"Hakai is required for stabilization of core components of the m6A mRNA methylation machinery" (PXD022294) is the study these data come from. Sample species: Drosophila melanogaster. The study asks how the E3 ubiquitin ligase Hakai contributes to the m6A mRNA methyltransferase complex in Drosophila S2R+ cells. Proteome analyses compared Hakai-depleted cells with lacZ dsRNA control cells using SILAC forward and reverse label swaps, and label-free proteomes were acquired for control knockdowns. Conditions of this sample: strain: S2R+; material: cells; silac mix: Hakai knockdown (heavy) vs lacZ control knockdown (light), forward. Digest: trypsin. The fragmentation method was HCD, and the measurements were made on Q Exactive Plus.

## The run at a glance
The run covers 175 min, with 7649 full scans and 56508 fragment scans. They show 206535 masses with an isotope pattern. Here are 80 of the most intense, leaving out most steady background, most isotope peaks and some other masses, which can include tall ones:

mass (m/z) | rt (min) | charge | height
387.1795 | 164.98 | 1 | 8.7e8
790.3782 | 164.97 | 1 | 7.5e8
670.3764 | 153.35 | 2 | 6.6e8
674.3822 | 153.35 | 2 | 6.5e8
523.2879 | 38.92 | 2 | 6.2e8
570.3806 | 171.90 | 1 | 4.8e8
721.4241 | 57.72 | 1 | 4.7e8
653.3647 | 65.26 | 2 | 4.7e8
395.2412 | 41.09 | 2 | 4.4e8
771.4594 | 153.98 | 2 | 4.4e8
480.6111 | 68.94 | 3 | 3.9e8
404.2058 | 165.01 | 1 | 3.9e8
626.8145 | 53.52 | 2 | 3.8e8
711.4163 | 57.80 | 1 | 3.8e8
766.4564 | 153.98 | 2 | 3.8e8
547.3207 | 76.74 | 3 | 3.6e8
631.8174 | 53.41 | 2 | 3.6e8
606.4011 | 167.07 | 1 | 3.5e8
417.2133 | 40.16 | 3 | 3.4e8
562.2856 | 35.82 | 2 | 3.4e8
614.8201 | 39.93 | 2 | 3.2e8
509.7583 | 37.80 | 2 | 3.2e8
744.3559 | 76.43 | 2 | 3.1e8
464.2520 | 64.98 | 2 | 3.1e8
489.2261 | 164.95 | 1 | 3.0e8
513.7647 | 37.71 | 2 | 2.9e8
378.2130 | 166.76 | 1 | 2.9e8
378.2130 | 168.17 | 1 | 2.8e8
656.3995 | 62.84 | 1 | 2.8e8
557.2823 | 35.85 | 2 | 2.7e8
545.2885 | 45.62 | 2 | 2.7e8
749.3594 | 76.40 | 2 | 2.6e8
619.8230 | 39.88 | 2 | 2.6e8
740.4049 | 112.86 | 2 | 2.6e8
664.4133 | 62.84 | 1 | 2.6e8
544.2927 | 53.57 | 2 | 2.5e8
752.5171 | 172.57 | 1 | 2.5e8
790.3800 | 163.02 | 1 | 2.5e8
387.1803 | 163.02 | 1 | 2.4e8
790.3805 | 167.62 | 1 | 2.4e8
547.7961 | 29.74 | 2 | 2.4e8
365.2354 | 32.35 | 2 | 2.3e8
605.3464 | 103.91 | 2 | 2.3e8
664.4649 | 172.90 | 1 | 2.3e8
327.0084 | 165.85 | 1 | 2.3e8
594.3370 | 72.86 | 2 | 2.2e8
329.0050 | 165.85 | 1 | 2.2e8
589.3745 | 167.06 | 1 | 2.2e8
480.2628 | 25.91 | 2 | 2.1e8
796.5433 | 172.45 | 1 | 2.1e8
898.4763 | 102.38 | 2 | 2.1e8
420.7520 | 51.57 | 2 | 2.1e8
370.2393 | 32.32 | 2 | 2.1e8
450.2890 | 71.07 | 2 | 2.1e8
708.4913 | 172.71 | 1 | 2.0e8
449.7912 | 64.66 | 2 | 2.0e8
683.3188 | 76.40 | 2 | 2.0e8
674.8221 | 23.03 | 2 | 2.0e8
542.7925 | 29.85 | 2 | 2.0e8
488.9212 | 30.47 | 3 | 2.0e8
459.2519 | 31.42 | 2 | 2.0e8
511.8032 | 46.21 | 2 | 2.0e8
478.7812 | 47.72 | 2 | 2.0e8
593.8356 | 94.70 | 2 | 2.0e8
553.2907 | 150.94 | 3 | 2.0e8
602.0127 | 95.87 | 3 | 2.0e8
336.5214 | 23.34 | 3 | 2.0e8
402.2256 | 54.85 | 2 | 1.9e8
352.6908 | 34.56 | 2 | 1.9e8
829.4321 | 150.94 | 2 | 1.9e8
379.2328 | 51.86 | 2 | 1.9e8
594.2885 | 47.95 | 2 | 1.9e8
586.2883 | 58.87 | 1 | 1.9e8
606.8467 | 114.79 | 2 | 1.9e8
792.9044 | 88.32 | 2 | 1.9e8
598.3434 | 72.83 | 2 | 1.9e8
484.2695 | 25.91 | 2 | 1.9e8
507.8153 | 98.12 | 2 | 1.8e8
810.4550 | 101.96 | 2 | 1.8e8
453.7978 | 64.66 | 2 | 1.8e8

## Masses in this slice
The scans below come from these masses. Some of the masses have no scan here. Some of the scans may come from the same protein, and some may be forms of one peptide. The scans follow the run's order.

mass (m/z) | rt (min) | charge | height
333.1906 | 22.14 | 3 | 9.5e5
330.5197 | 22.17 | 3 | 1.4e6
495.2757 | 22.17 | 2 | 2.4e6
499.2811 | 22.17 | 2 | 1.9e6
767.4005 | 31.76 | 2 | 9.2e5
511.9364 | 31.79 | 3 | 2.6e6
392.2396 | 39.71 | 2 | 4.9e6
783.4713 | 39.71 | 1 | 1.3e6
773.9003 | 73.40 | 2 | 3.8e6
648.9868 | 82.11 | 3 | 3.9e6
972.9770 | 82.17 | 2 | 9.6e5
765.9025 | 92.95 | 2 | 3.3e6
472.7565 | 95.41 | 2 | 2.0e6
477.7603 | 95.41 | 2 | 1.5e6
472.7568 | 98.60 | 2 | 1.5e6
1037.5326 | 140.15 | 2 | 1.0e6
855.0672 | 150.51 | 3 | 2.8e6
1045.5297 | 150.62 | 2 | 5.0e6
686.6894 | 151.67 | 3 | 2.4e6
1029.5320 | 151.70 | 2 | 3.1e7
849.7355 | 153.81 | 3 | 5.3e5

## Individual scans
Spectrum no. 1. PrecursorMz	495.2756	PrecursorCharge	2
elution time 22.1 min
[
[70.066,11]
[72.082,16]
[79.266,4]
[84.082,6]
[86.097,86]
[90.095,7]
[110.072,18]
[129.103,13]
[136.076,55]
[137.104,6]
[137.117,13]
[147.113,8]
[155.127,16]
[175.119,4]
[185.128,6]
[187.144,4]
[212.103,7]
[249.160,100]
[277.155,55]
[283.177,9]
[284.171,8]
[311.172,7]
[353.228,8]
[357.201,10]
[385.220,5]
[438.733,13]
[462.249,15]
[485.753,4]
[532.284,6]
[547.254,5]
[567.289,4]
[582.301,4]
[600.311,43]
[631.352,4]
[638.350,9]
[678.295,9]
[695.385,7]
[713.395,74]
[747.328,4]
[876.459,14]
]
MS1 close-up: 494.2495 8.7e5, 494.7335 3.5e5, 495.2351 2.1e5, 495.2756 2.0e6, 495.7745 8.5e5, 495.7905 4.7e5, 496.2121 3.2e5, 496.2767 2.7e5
ID: LYISQTHK
Est. probability: 99%
Peak identities:
* 84.08 = imm K-NH3
* 86.10 = imm L/I
* 110.07 = imm H
* 129.10 = y1-H2O
* 136.08 = imm Y
* 147.11 = y1
* 249.16 = a2
* 277.16 = b2
* 284.17 = y2
* 357.20 = y6++
* 385.22 = y3
* 438.73 = y7++
* 582.30 = y5-H2O
* 600.31 = y5
* 695.39 = y6-H2O
* 713.40 = y6
* 876.46 = y7

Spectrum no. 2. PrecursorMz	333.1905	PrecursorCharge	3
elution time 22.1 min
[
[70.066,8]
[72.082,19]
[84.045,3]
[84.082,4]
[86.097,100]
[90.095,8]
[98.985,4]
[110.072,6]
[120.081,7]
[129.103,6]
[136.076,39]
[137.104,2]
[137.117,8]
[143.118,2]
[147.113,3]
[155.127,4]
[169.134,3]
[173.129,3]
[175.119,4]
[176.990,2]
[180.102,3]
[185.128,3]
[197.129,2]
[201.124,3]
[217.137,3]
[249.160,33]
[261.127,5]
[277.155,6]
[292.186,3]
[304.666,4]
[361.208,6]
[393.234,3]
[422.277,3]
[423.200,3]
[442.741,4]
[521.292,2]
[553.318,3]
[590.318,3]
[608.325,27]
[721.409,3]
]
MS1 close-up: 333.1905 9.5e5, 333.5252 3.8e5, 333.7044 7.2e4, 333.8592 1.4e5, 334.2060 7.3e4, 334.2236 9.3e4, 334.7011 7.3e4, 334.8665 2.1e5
Against scan 1, this peptide measures about 8.01 Da heavier. The peaks in common include scan 1's b2. Shifted by that mass: scan 1's y1 to 155.13, y2 to 292.19, y3 to 393.23, y5 to 608.33, y6 to 721.41.
ID: LYISQTHK[Label:13C(6)15N(2)]
Est. probability: 99%
Peak identities:
* 84.05 = imm Q-NH3
* 86.10 = imm L/I
* 110.07 = imm H
* 136.08 = imm Y
* 137.12 = y1-H2O
* 155.13 = y1
* 173.13 = internal-IS-CO
* 201.12 = internal-IS
* 249.16 = a2
* 277.16 = b2
* 292.19 = y2
* 304.67 = y5++
* 361.21 = y6++
* 393.23 = y3
* 442.74 = y7++
* 521.29 = y4
* 590.32 = y5-H2O
* 608.33 = y5
* 721.41 = y6

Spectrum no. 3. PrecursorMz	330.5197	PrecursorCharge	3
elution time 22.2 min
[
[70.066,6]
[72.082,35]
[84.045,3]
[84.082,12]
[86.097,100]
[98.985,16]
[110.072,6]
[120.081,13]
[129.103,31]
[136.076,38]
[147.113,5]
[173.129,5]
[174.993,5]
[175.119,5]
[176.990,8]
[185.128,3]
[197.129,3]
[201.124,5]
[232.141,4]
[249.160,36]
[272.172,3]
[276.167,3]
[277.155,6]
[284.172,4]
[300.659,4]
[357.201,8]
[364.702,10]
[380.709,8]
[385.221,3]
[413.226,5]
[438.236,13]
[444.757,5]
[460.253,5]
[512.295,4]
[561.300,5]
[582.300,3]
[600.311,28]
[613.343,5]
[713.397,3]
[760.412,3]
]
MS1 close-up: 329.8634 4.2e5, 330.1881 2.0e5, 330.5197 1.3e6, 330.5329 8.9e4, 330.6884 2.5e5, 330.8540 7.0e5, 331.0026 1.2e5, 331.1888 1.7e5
The same neutral mass as scan 1, in a different charge state and at about the same time. Shared peaks include scan 1's b2, y1, y2, y3, y5, y6 and y6++.
ID: LYISQTHK
Est. probability: 99%
Peak identities:
* 84.05 = imm Q-NH3
* 84.08 = imm K-NH3
* 86.10 = imm L/I
* 110.07 = imm H
* 129.10 = y1-H2O
* 136.08 = imm Y
* 147.11 = y1
* 173.13 = internal-IS-CO
* 201.12 = internal-IS
* 249.16 = a2
* 277.16 = b2
* 284.17 = y2
* 300.66 = y5++
* 357.20 = y6++
* 385.22 = y3
* 582.30 = y5-H2O
* 600.31 = y5
* 713.40 = y6

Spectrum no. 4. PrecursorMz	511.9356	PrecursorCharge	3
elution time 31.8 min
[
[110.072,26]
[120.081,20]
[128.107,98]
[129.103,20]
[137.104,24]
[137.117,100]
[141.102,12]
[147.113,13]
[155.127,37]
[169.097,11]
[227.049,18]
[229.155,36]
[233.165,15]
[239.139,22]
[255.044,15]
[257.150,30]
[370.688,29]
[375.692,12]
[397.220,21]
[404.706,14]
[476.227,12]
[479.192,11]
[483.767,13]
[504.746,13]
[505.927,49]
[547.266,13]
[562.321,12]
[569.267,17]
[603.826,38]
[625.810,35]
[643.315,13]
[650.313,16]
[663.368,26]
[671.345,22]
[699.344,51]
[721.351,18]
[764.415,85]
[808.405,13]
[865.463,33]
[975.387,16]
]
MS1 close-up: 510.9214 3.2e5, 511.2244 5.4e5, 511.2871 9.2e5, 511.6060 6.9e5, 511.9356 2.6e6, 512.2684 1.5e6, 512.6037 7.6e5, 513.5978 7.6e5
ID: K[Label:13C(6)15N(2)]FLEAEHNDSSLK[Label:13C(6)15N(2)]
Est. probability: 99%
Peak identities:
* 110.07 = imm H
* 120.08 = imm F
* 137.12 = y1-H2O
* 155.13 = y1
* 404.71 = y7++
* 504.75 = y9++
* 505.93 = p-H2O+++
* 569.27 = y10++
* 625.81 = y11++
* 671.35 = y6
* 699.34 = y12++
* 808.41 = y7

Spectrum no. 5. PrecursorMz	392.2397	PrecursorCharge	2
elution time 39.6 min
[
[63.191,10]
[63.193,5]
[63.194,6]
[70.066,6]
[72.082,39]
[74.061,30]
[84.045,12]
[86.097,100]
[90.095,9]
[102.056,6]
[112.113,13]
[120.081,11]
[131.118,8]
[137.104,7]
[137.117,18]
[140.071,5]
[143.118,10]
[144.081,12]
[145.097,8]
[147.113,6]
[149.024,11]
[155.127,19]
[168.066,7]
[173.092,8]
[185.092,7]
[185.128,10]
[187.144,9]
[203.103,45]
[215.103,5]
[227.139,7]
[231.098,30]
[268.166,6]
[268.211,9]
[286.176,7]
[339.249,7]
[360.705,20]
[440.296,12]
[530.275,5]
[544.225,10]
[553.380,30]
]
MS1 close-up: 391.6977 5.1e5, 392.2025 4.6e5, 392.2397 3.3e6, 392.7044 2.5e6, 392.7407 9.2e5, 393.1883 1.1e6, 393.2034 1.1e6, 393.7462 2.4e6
ID: TELTALK[Label:13C(6)15N(2)]
Est. probability: 99%
Peak identities:
* 74.06 = a1
* 84.05 = imm E-H2O
* 86.10 = imm L/I
* 102.06 = imm E
* 137.12 = y1-H2O
* 145.10 = internal-TA-CO
* 155.13 = y1
* 173.09 = internal-TA
* 185.13 = internal-AL
* 203.10 = a2
* 231.10 = b2
* 268.17 = internal-LTA-H2O
* 268.21 = y2
* 286.18 = internal-LTA
* 339.25 = y3
* 440.30 = y4
* 553.38 = y5

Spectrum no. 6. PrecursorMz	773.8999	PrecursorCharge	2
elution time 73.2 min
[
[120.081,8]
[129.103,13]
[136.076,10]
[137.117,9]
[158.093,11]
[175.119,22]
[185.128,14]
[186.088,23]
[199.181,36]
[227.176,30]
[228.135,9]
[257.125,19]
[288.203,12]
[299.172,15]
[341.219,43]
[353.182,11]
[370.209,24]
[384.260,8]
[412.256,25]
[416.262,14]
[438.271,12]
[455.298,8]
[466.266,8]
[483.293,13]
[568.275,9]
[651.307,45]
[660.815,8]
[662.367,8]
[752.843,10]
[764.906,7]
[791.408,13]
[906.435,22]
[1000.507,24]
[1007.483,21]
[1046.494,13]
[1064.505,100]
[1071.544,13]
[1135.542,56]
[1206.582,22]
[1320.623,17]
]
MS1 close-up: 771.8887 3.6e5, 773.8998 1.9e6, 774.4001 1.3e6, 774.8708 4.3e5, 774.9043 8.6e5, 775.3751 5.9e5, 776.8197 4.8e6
ID: LLNAAGTDEM[Oxidation]VQLR
Est. probability: 99%
Peak identities:
* 158.09 = y1-NH3
* 175.12 = y1
* 186.09 = internal-NA
* 199.18 = a2
* 227.18 = b2
* 228.14 = internal-LN
* 257.13 = internal-NAA
* 288.20 = y2
* 299.17 = internal-LNA
* 341.22 = b3
* 370.21 = internal-LNAA
* 384.26 = a4
* 412.26 = b4
* 416.26 = y3
* 455.30 = a5
* 466.27 = b5-NH3
* 483.29 = b5
* 568.28 = y10++
* 660.82 = y12++
* 662.37 = y5
* 791.41 = y6
* 906.44 = y7
* 1000.51 = y9-CH4SO
* 1007.48 = y8
* 1046.49 = y9-H2O
* 1064.51 = y9
* 1071.54 = y10-CH4SO
* 1135.54 = y10
* 1206.58 = y11
* 1320.62 = y12

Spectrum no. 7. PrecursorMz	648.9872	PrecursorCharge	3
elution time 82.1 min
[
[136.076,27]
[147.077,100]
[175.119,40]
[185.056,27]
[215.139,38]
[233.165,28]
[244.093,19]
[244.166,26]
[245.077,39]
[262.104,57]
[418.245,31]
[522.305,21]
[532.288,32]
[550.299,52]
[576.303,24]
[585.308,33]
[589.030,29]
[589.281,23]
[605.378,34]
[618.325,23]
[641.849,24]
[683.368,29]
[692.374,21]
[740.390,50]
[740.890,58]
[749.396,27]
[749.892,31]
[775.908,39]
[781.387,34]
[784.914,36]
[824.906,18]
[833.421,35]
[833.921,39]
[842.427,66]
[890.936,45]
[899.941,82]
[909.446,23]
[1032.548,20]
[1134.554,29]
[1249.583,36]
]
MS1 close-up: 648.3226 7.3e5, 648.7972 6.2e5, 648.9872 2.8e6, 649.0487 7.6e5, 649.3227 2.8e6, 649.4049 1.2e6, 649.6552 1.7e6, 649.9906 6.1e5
ID: ELGLHPSANLHLTNADDQ
Est. probability: 99%
Peak identities:
* 147.08 = y1
* 215.14 = a2
* 244.09 = y2-H2O
* 245.08 = y2-NH3
* 262.10 = y2
* 522.31 = a5
* 532.29 = b5-H2O
* 550.30 = b5
* 576.30 = b11-H2O++
* 585.31 = b11++
* 641.85 = b12++
* 683.37 = b13-H2O++
* 692.37 = b13++
* 740.39 = b14-H2O++
* 740.89 = b14-H2O++ iso1
* 749.40 = b14++
* 749.89 = b14++ iso1
* 775.91 = b15-H2O++
* 784.91 = b15++
* 833.42 = b16-H2O++
* 833.92 = b16-NH3++
* 842.43 = b16++
* 890.94 = b17-H2O++
* 899.94 = b17++
* 1032.55 = b10

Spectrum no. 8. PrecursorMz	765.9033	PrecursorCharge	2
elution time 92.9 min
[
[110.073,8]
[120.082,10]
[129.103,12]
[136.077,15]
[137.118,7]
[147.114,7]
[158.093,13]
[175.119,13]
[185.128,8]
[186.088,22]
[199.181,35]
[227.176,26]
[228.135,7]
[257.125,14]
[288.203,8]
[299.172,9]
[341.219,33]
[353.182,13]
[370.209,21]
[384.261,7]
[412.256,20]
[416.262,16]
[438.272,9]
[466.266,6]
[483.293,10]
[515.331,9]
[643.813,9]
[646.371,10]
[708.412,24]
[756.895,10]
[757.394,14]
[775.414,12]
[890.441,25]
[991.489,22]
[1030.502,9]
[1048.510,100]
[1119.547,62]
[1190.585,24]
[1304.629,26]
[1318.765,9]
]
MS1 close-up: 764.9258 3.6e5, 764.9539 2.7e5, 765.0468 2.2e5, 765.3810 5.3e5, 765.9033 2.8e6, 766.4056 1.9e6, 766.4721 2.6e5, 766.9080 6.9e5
Relative to scan 6, this peptide measures about 15.99 Da lighter. Recurring here: scan 6's b2, b3, b4, b5, y1, y2 and y3. Shifted by that mass: that scan's y5 to 646.37, y6 to 775.41, y7 to 890.44, y8 to 991.49, y9 to 1048.51.
ID: LLNAAGTDEMVQLR
Est. probability: 99%
Peak identities:
* 158.09 = y1-NH3
* 175.12 = y1
* 186.09 = internal-NA
* 199.18 = a2
* 227.18 = b2
* 228.14 = internal-LN
* 257.13 = internal-NAA
* 288.20 = y2
* 299.17 = internal-LNA
* 341.22 = b3
* 370.21 = internal-LNAA
* 384.26 = a4
* 412.26 = b4
* 416.26 = y3
* 466.27 = b5-NH3
* 483.29 = b5
* 515.33 = y4
* 643.81 = y12-H2O++
* 646.37 = y5
* 756.90 = p-H2O++
* 757.39 = p-NH3++
* 775.41 = y6
* 890.44 = y7
* 991.49 = y8
* 1030.50 = y9-H2O
* 1048.51 = y9
* 1119.55 = y10
* 1190.59 = y11
* 1304.63 = y12

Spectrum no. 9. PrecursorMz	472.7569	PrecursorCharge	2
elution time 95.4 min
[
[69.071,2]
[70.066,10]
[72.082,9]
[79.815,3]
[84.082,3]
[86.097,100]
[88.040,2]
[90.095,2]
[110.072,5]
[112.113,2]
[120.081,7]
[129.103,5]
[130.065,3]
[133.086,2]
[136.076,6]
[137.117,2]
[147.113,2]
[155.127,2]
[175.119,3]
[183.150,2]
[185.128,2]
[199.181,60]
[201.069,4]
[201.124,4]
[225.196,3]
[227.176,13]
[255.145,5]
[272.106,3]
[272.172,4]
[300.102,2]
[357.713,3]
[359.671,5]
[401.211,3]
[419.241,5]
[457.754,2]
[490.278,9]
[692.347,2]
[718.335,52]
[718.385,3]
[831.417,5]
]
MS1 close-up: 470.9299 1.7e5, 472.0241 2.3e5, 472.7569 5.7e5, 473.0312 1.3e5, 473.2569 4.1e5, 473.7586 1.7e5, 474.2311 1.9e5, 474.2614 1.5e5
ID: LIC[Nethylmaleimide]AFPR
Est. probability: 99%
Peak identities:
* 70.07 = imm P
* 86.10 = imm L/I
* 120.08 = imm F
* 175.12 = y1
* 199.18 = a2
* 227.18 = b2
* 255.15 = y2-NH3
* 272.11 = internal-C[Nethylmaleimide]A-CO
* 272.17 = y2
* 300.10 = internal-C[Nethylmaleimide]A
* 359.67 = y5++
* 419.24 = y3
* 490.28 = y4
* 718.34 = y5
* 831.42 = y6

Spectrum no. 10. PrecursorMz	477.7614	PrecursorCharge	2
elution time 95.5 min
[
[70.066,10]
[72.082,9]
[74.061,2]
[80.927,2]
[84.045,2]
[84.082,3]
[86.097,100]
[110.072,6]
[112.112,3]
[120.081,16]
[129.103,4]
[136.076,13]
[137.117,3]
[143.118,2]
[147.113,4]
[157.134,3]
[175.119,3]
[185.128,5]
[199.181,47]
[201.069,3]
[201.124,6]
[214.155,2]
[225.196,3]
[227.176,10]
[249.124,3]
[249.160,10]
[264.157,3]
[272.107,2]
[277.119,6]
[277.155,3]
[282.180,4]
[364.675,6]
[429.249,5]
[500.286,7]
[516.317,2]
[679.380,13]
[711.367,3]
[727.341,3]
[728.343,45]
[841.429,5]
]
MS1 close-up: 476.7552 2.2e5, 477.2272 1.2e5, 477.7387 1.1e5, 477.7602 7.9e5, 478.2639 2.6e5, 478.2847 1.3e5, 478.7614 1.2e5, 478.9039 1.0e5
Compared with scan 9, the neutral mass is about 10.01 Da heavier. The peaks in common include that scan's b2. Shifted by that mass: scan 9's y1 to 185.13, y2 to 282.18, y3 to 429.25, y4 to 500.29, y5 to 728.34.
ID: LIC[Nethylmaleimide]AFPR[Label:13C(6)15N(4)]
Est. probability: 99%
Peak identities:
* 70.07 = imm P
* 86.10 = imm L/I
* 120.08 = imm F
* 185.13 = y1
* 199.18 = a2
* 227.18 = b2
* 282.18 = y2
* 364.68 = y5++
* 429.25 = y3
* 500.29 = y4
* 728.34 = y5
* 841.43 = y6

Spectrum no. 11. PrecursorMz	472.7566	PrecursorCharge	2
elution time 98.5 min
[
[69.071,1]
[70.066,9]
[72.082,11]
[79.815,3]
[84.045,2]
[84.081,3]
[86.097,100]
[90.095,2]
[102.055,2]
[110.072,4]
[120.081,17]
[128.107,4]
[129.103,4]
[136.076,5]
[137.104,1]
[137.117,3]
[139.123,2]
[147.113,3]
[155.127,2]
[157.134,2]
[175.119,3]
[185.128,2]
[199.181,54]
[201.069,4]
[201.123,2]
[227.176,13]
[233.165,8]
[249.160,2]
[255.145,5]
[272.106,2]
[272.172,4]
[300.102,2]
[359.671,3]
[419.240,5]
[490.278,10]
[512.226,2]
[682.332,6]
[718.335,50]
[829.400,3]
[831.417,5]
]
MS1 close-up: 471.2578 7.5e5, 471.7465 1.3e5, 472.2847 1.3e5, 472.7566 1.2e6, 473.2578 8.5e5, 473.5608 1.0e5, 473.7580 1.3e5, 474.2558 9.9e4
The same precursor as scan 9, but 3 min later. Recurring here: scan 9's b2, y1, y2, y3, y4, y5, y5++ and y6.
ID: LIC[Nethylmaleimide]AFPR
Est. probability: 99%
Peak identities:
* 70.07 = imm P
* 86.10 = imm L/I
* 120.08 = imm F
* 175.12 = y1
* 199.18 = a2
* 227.18 = b2
* 255.15 = y2-NH3
* 272.11 = internal-C[Nethylmaleimide]A-CO
* 272.17 = y2
* 300.10 = internal-C[Nethylmaleimide]A
* 359.67 = y5++
* 419.24 = y3
* 490.28 = y4
* 718.34 = y5
* 831.42 = y6

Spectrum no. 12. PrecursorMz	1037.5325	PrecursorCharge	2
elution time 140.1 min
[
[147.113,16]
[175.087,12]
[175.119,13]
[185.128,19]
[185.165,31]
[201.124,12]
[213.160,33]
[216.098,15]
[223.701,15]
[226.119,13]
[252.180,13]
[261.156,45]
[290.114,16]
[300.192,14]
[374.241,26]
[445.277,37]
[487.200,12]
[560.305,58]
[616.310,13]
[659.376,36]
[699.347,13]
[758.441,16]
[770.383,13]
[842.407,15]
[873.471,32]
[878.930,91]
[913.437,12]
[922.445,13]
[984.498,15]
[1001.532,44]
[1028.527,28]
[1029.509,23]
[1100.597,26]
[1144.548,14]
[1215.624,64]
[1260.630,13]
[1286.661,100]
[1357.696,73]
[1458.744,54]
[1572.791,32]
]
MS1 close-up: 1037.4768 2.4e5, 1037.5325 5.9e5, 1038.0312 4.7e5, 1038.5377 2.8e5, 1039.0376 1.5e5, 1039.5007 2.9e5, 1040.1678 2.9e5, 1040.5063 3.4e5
ID: VLSW[Oxidation]NTAADVQDVVDALNK
Est. probability: 90%
Peak identities:
* 147.11 = y1
* 185.13 = internal-AL
* 185.17 = a2
* 201.12 = internal-LS
* 213.16 = b2
* 216.10 = internal-NT
* 261.16 = y2
* 290.11 = internal-SW[Oxidation]
* 300.19 = b3
* 374.24 = y3
* 445.28 = y4
* 560.31 = y5
* 616.31 = b5
* 659.38 = y6
* 699.35 = b6-H2O
* 758.44 = y7
* 770.38 = b7-H2O
* 842.41 = b8-NH3
* 873.47 = y8
* 878.93 = y16-H2O++
* 922.45 = y17-H2O++
* 984.50 = y9-NH3
* 1001.53 = y9
* 1028.53 = p-H2O++
* 1100.60 = y10
* 1215.62 = y11
* 1286.66 = y12
* 1357.70 = y13
* 1458.74 = y14
* 1572.79 = y15

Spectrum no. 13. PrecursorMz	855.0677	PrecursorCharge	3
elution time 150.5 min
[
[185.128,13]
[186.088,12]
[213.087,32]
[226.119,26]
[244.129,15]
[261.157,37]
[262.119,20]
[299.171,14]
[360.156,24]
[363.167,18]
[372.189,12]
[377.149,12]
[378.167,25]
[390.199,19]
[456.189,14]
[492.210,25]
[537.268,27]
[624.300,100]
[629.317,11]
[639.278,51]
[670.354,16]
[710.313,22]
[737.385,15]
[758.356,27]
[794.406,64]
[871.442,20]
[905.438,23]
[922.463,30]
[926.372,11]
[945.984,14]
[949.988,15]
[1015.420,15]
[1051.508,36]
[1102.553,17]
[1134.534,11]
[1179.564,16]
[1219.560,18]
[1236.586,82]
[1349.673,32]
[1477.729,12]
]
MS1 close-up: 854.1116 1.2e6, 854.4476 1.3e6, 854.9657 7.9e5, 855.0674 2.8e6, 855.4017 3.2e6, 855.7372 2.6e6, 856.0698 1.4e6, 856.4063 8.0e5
ID: [Acetyl]-STFNFASM[Oxidation]AAQLGQEQGISFENK
Est. probability: 99%
Peak identities:
* 186.09 = internal-GQ
* 213.09 = b2-H2O
* 244.13 = y2-NH3
* 261.16 = y2
* 262.12 = internal-FN
* 299.17 = internal-QLG
* 360.16 = b3-H2O
* 363.17 = internal-TFN
* 372.19 = y3-H2O
* 377.15 = internal-ASM[Oxidation]A
* 378.17 = b3
* 390.20 = y3
* 492.21 = b4
* 537.27 = y4
* 624.30 = y5
* 639.28 = b5
* 710.31 = b6
* 737.39 = y6
* 794.41 = y7
* 905.44 = y8-NH3
* 922.46 = y8
* 926.37 = b8-H2O
* 1015.42 = b9
* 1051.51 = y9
* 1179.56 = y10
* 1219.56 = y11-NH3
* 1236.59 = y11
* 1349.67 = y12
* 1477.73 = y13

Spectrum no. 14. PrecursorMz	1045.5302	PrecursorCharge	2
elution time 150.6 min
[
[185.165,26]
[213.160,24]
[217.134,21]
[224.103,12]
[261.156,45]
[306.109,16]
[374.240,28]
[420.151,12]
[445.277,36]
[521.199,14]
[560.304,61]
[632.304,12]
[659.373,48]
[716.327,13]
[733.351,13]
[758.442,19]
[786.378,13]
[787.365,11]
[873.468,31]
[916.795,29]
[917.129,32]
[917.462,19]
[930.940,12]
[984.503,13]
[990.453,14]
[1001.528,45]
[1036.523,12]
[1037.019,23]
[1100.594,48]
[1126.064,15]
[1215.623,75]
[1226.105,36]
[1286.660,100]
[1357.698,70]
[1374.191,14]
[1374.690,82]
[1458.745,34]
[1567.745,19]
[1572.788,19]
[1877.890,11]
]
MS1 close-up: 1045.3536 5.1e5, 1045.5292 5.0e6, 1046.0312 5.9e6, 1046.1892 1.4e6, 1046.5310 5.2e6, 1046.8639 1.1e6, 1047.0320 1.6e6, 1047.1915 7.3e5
Compared with scan 12, the neutral mass is about 16.00 Da heavier. The peaks in common include that scan's y8, y9, y10, y11, y12, y13, y14 and y15. Moved by the same mass: scan 12's b5 to 632.30.
ID: VLSW[Dioxidation]NTAADVQDVVDALNK
Est. probability: 90%
Peak identities:
* 185.17 = a2
* 213.16 = b2
* 261.16 = y2
* 306.11 = internal-SW[Dioxidation]
* 374.24 = y3
* 420.15 = internal-SW[Dioxidation]N
* 445.28 = y4
* 521.20 = internal-SW[Dioxidation]NT
* 560.30 = y5
* 632.30 = b5
* 659.37 = y6
* 716.33 = b6-NH3
* 733.35 = b6
* 758.44 = y7
* 786.38 = b7-H2O
* 787.37 = b7-NH3
* 873.47 = y8
* 930.94 = y17-NH3++
* 984.50 = y9-NH3
* 990.45 = b9
* 1001.53 = y9
* 1036.52 = p-H2O++
* 1037.02 = p-NH3++
* 1100.59 = y10
* 1215.62 = y11
* 1286.66 = y12
* 1357.70 = y13
* 1458.75 = y14
* 1572.79 = y15
* 1877.89 = y17

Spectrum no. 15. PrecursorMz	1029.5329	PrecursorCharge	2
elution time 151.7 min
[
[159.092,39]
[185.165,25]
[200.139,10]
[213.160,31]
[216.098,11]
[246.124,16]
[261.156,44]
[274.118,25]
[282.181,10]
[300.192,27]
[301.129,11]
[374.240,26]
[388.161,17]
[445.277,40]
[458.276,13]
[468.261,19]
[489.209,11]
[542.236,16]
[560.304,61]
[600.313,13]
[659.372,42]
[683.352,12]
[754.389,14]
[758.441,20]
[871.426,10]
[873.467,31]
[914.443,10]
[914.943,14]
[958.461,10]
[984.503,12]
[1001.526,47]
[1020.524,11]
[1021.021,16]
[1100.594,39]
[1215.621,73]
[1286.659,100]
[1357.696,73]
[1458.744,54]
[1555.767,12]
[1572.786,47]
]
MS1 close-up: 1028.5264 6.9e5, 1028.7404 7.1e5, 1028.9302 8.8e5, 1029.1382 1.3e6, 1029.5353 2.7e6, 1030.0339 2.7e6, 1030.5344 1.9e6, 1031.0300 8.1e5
Relative to scan 12, the neutral mass is about 16.00 Da lighter. The peaks in common include scan 12's y8, y9, y10, y11, y12, y13, y14 and y15. Shifted by that mass: that scan's b5 to 600.31.
ID: VLSWNTAADVQDVVDALNK
Est. probability: 99%
Peak identities:
* 159.09 = imm W
* 185.17 = a2
* 213.16 = b2
* 216.10 = internal-NT
* 246.12 = internal-SW-CO
* 261.16 = y2
* 274.12 = internal-SW
* 282.18 = b3-H2O
* 300.19 = b3
* 301.13 = internal-WN
* 374.24 = y3
* 388.16 = internal-SWN
* 445.28 = y4
* 468.26 = b4-H2O
* 489.21 = internal-SWNT
* 560.30 = y5
* 600.31 = b5
* 659.37 = y6
* 683.35 = b6-H2O
* 754.39 = b7-H2O
* 758.44 = y7
* 871.43 = y16-NH3++
* 873.47 = y8
* 914.44 = y17-H2O++
* 914.94 = y17-NH3++
* 958.46 = b9
* 984.50 = y9-NH3
* 1001.53 = y9
* 1020.52 = p-H2O++
* 1021.02 = p-NH3++
* 1100.59 = y10
* 1215.62 = y11
* 1286.66 = y12
* 1357.70 = y13
* 1458.74 = y14
* 1555.77 = y15-NH3
* 1572.79 = y15

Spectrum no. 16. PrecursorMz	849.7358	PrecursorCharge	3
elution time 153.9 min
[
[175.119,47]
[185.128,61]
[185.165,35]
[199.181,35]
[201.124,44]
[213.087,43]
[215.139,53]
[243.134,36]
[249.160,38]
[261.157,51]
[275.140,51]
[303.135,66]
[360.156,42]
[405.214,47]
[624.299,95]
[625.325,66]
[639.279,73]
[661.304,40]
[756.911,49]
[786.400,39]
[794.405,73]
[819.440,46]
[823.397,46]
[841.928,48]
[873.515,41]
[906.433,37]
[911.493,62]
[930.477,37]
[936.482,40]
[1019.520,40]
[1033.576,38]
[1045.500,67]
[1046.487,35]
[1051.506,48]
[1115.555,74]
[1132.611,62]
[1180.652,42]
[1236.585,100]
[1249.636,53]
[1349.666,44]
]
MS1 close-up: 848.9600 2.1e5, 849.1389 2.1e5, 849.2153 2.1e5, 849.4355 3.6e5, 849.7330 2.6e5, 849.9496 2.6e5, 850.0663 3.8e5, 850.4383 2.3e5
Compared with scan 13, the neutral mass is about 16.00 Da lighter. The peaks in common include scan 13's b5, y2, y5, y7, y9, y11 and y12.
ID: [Acetyl]-STFNFASMAAQLGQEQGISFENK
Est. probability: 90%
Peak identities:
* 213.09 = b2-H2O
* 261.16 = y2
* 360.16 = b3-H2O
* 405.21 = internal-GISF
* 624.30 = y5
* 639.28 = b5
* 794.41 = y7
* 1051.51 = y9
* 1236.59 = y11
* 1349.67 = y12

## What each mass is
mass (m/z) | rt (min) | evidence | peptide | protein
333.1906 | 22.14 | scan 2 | LYISQTHK[Label:13C(6)15N(2)] | UBX domain-containing protein 7 (C8VV52)
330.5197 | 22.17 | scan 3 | LYISQTHK | UBX domain-containing protein 7 (C8VV52)
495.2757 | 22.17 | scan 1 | LYISQTHK | UBX domain-containing protein 7 (C8VV52)
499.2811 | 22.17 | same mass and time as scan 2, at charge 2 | LYISQTHK[Label:13C(6)15N(2)] | UBX domain-containing protein 7 (C8VV52)
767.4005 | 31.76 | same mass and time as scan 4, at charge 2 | K[Label:13C(6)15N(2)]FLEAEHNDSSLK[Label:13C(6)15N(2)] | UBX domain-containing protein 7 (C8VV52)
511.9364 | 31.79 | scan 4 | K[Label:13C(6)15N(2)]FLEAEHNDSSLK[Label:13C(6)15N(2)] | UBX domain-containing protein 7 (C8VV52)
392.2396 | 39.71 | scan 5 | TELTALK[Label:13C(6)15N(2)] | UBX domain-containing protein 7 (C8VV52)
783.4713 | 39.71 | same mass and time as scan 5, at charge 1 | TELTALK[Label:13C(6)15N(2)] | UBX domain-containing protein 7 (C8VV52)
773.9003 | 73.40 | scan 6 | LLNAAGTDEM[Oxidation]VQLR | UBX domain-containing protein 7 (C8VV52)
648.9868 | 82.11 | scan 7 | ELGLHPSANLHLTNADDQ | UBX domain-containing protein 7 (C8VV52)
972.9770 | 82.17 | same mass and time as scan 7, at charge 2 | ELGLHPSANLHLTNADDQ | UBX domain-containing protein 7 (C8VV52)
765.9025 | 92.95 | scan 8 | LLNAAGTDEMVQLR | UBX domain-containing protein 7 (C8VV52)
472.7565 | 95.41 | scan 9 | LIC[Nethylmaleimide]AFPR | UBX domain-containing protein 7 (C8VV52)
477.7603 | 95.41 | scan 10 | LIC[Nethylmaleimide]AFPR[Label:13C(6)15N(4)] | UBX domain-containing protein 7 (C8VV52)
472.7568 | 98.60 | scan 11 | LIC[Nethylmaleimide]AFPR | UBX domain-containing protein 7 (C8VV52)
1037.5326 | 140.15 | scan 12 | VLSW[Oxidation]NTAADVQDVVDALNK | RanGAP
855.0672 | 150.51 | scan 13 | [Acetyl]-STFNFASM[Oxidation]AAQLGQEQGISFENK | RanGAP
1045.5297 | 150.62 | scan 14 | VLSW[Dioxidation]NTAADVQDVVDALNK | RanGAP
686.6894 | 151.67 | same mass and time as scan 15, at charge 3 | VLSWNTAADVQDVVDALNK | RanGAP
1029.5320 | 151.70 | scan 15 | VLSWNTAADVQDVVDALNK | RanGAP
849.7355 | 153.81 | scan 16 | [Acetyl]-STFNFASMAAQLGQEQGISFENK | RanGAP

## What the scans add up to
- Scans 1, 2, 3, 4, 5, 6, 7, 8, 9, 10 and 11: 6 peptides of UBX domain-containing protein 7 (CG8892-RC, C8VV52). These scans cover residues 409-415, 418-431, 443-450 and 459-496 of its 496 residues.
- Scans 12, 13, 14, 15 and 16: 2 peptides of Ran GTPase-activating protein (RanGAP, Q9VIW3). These scans cover residues 2-43 of its 596 residues.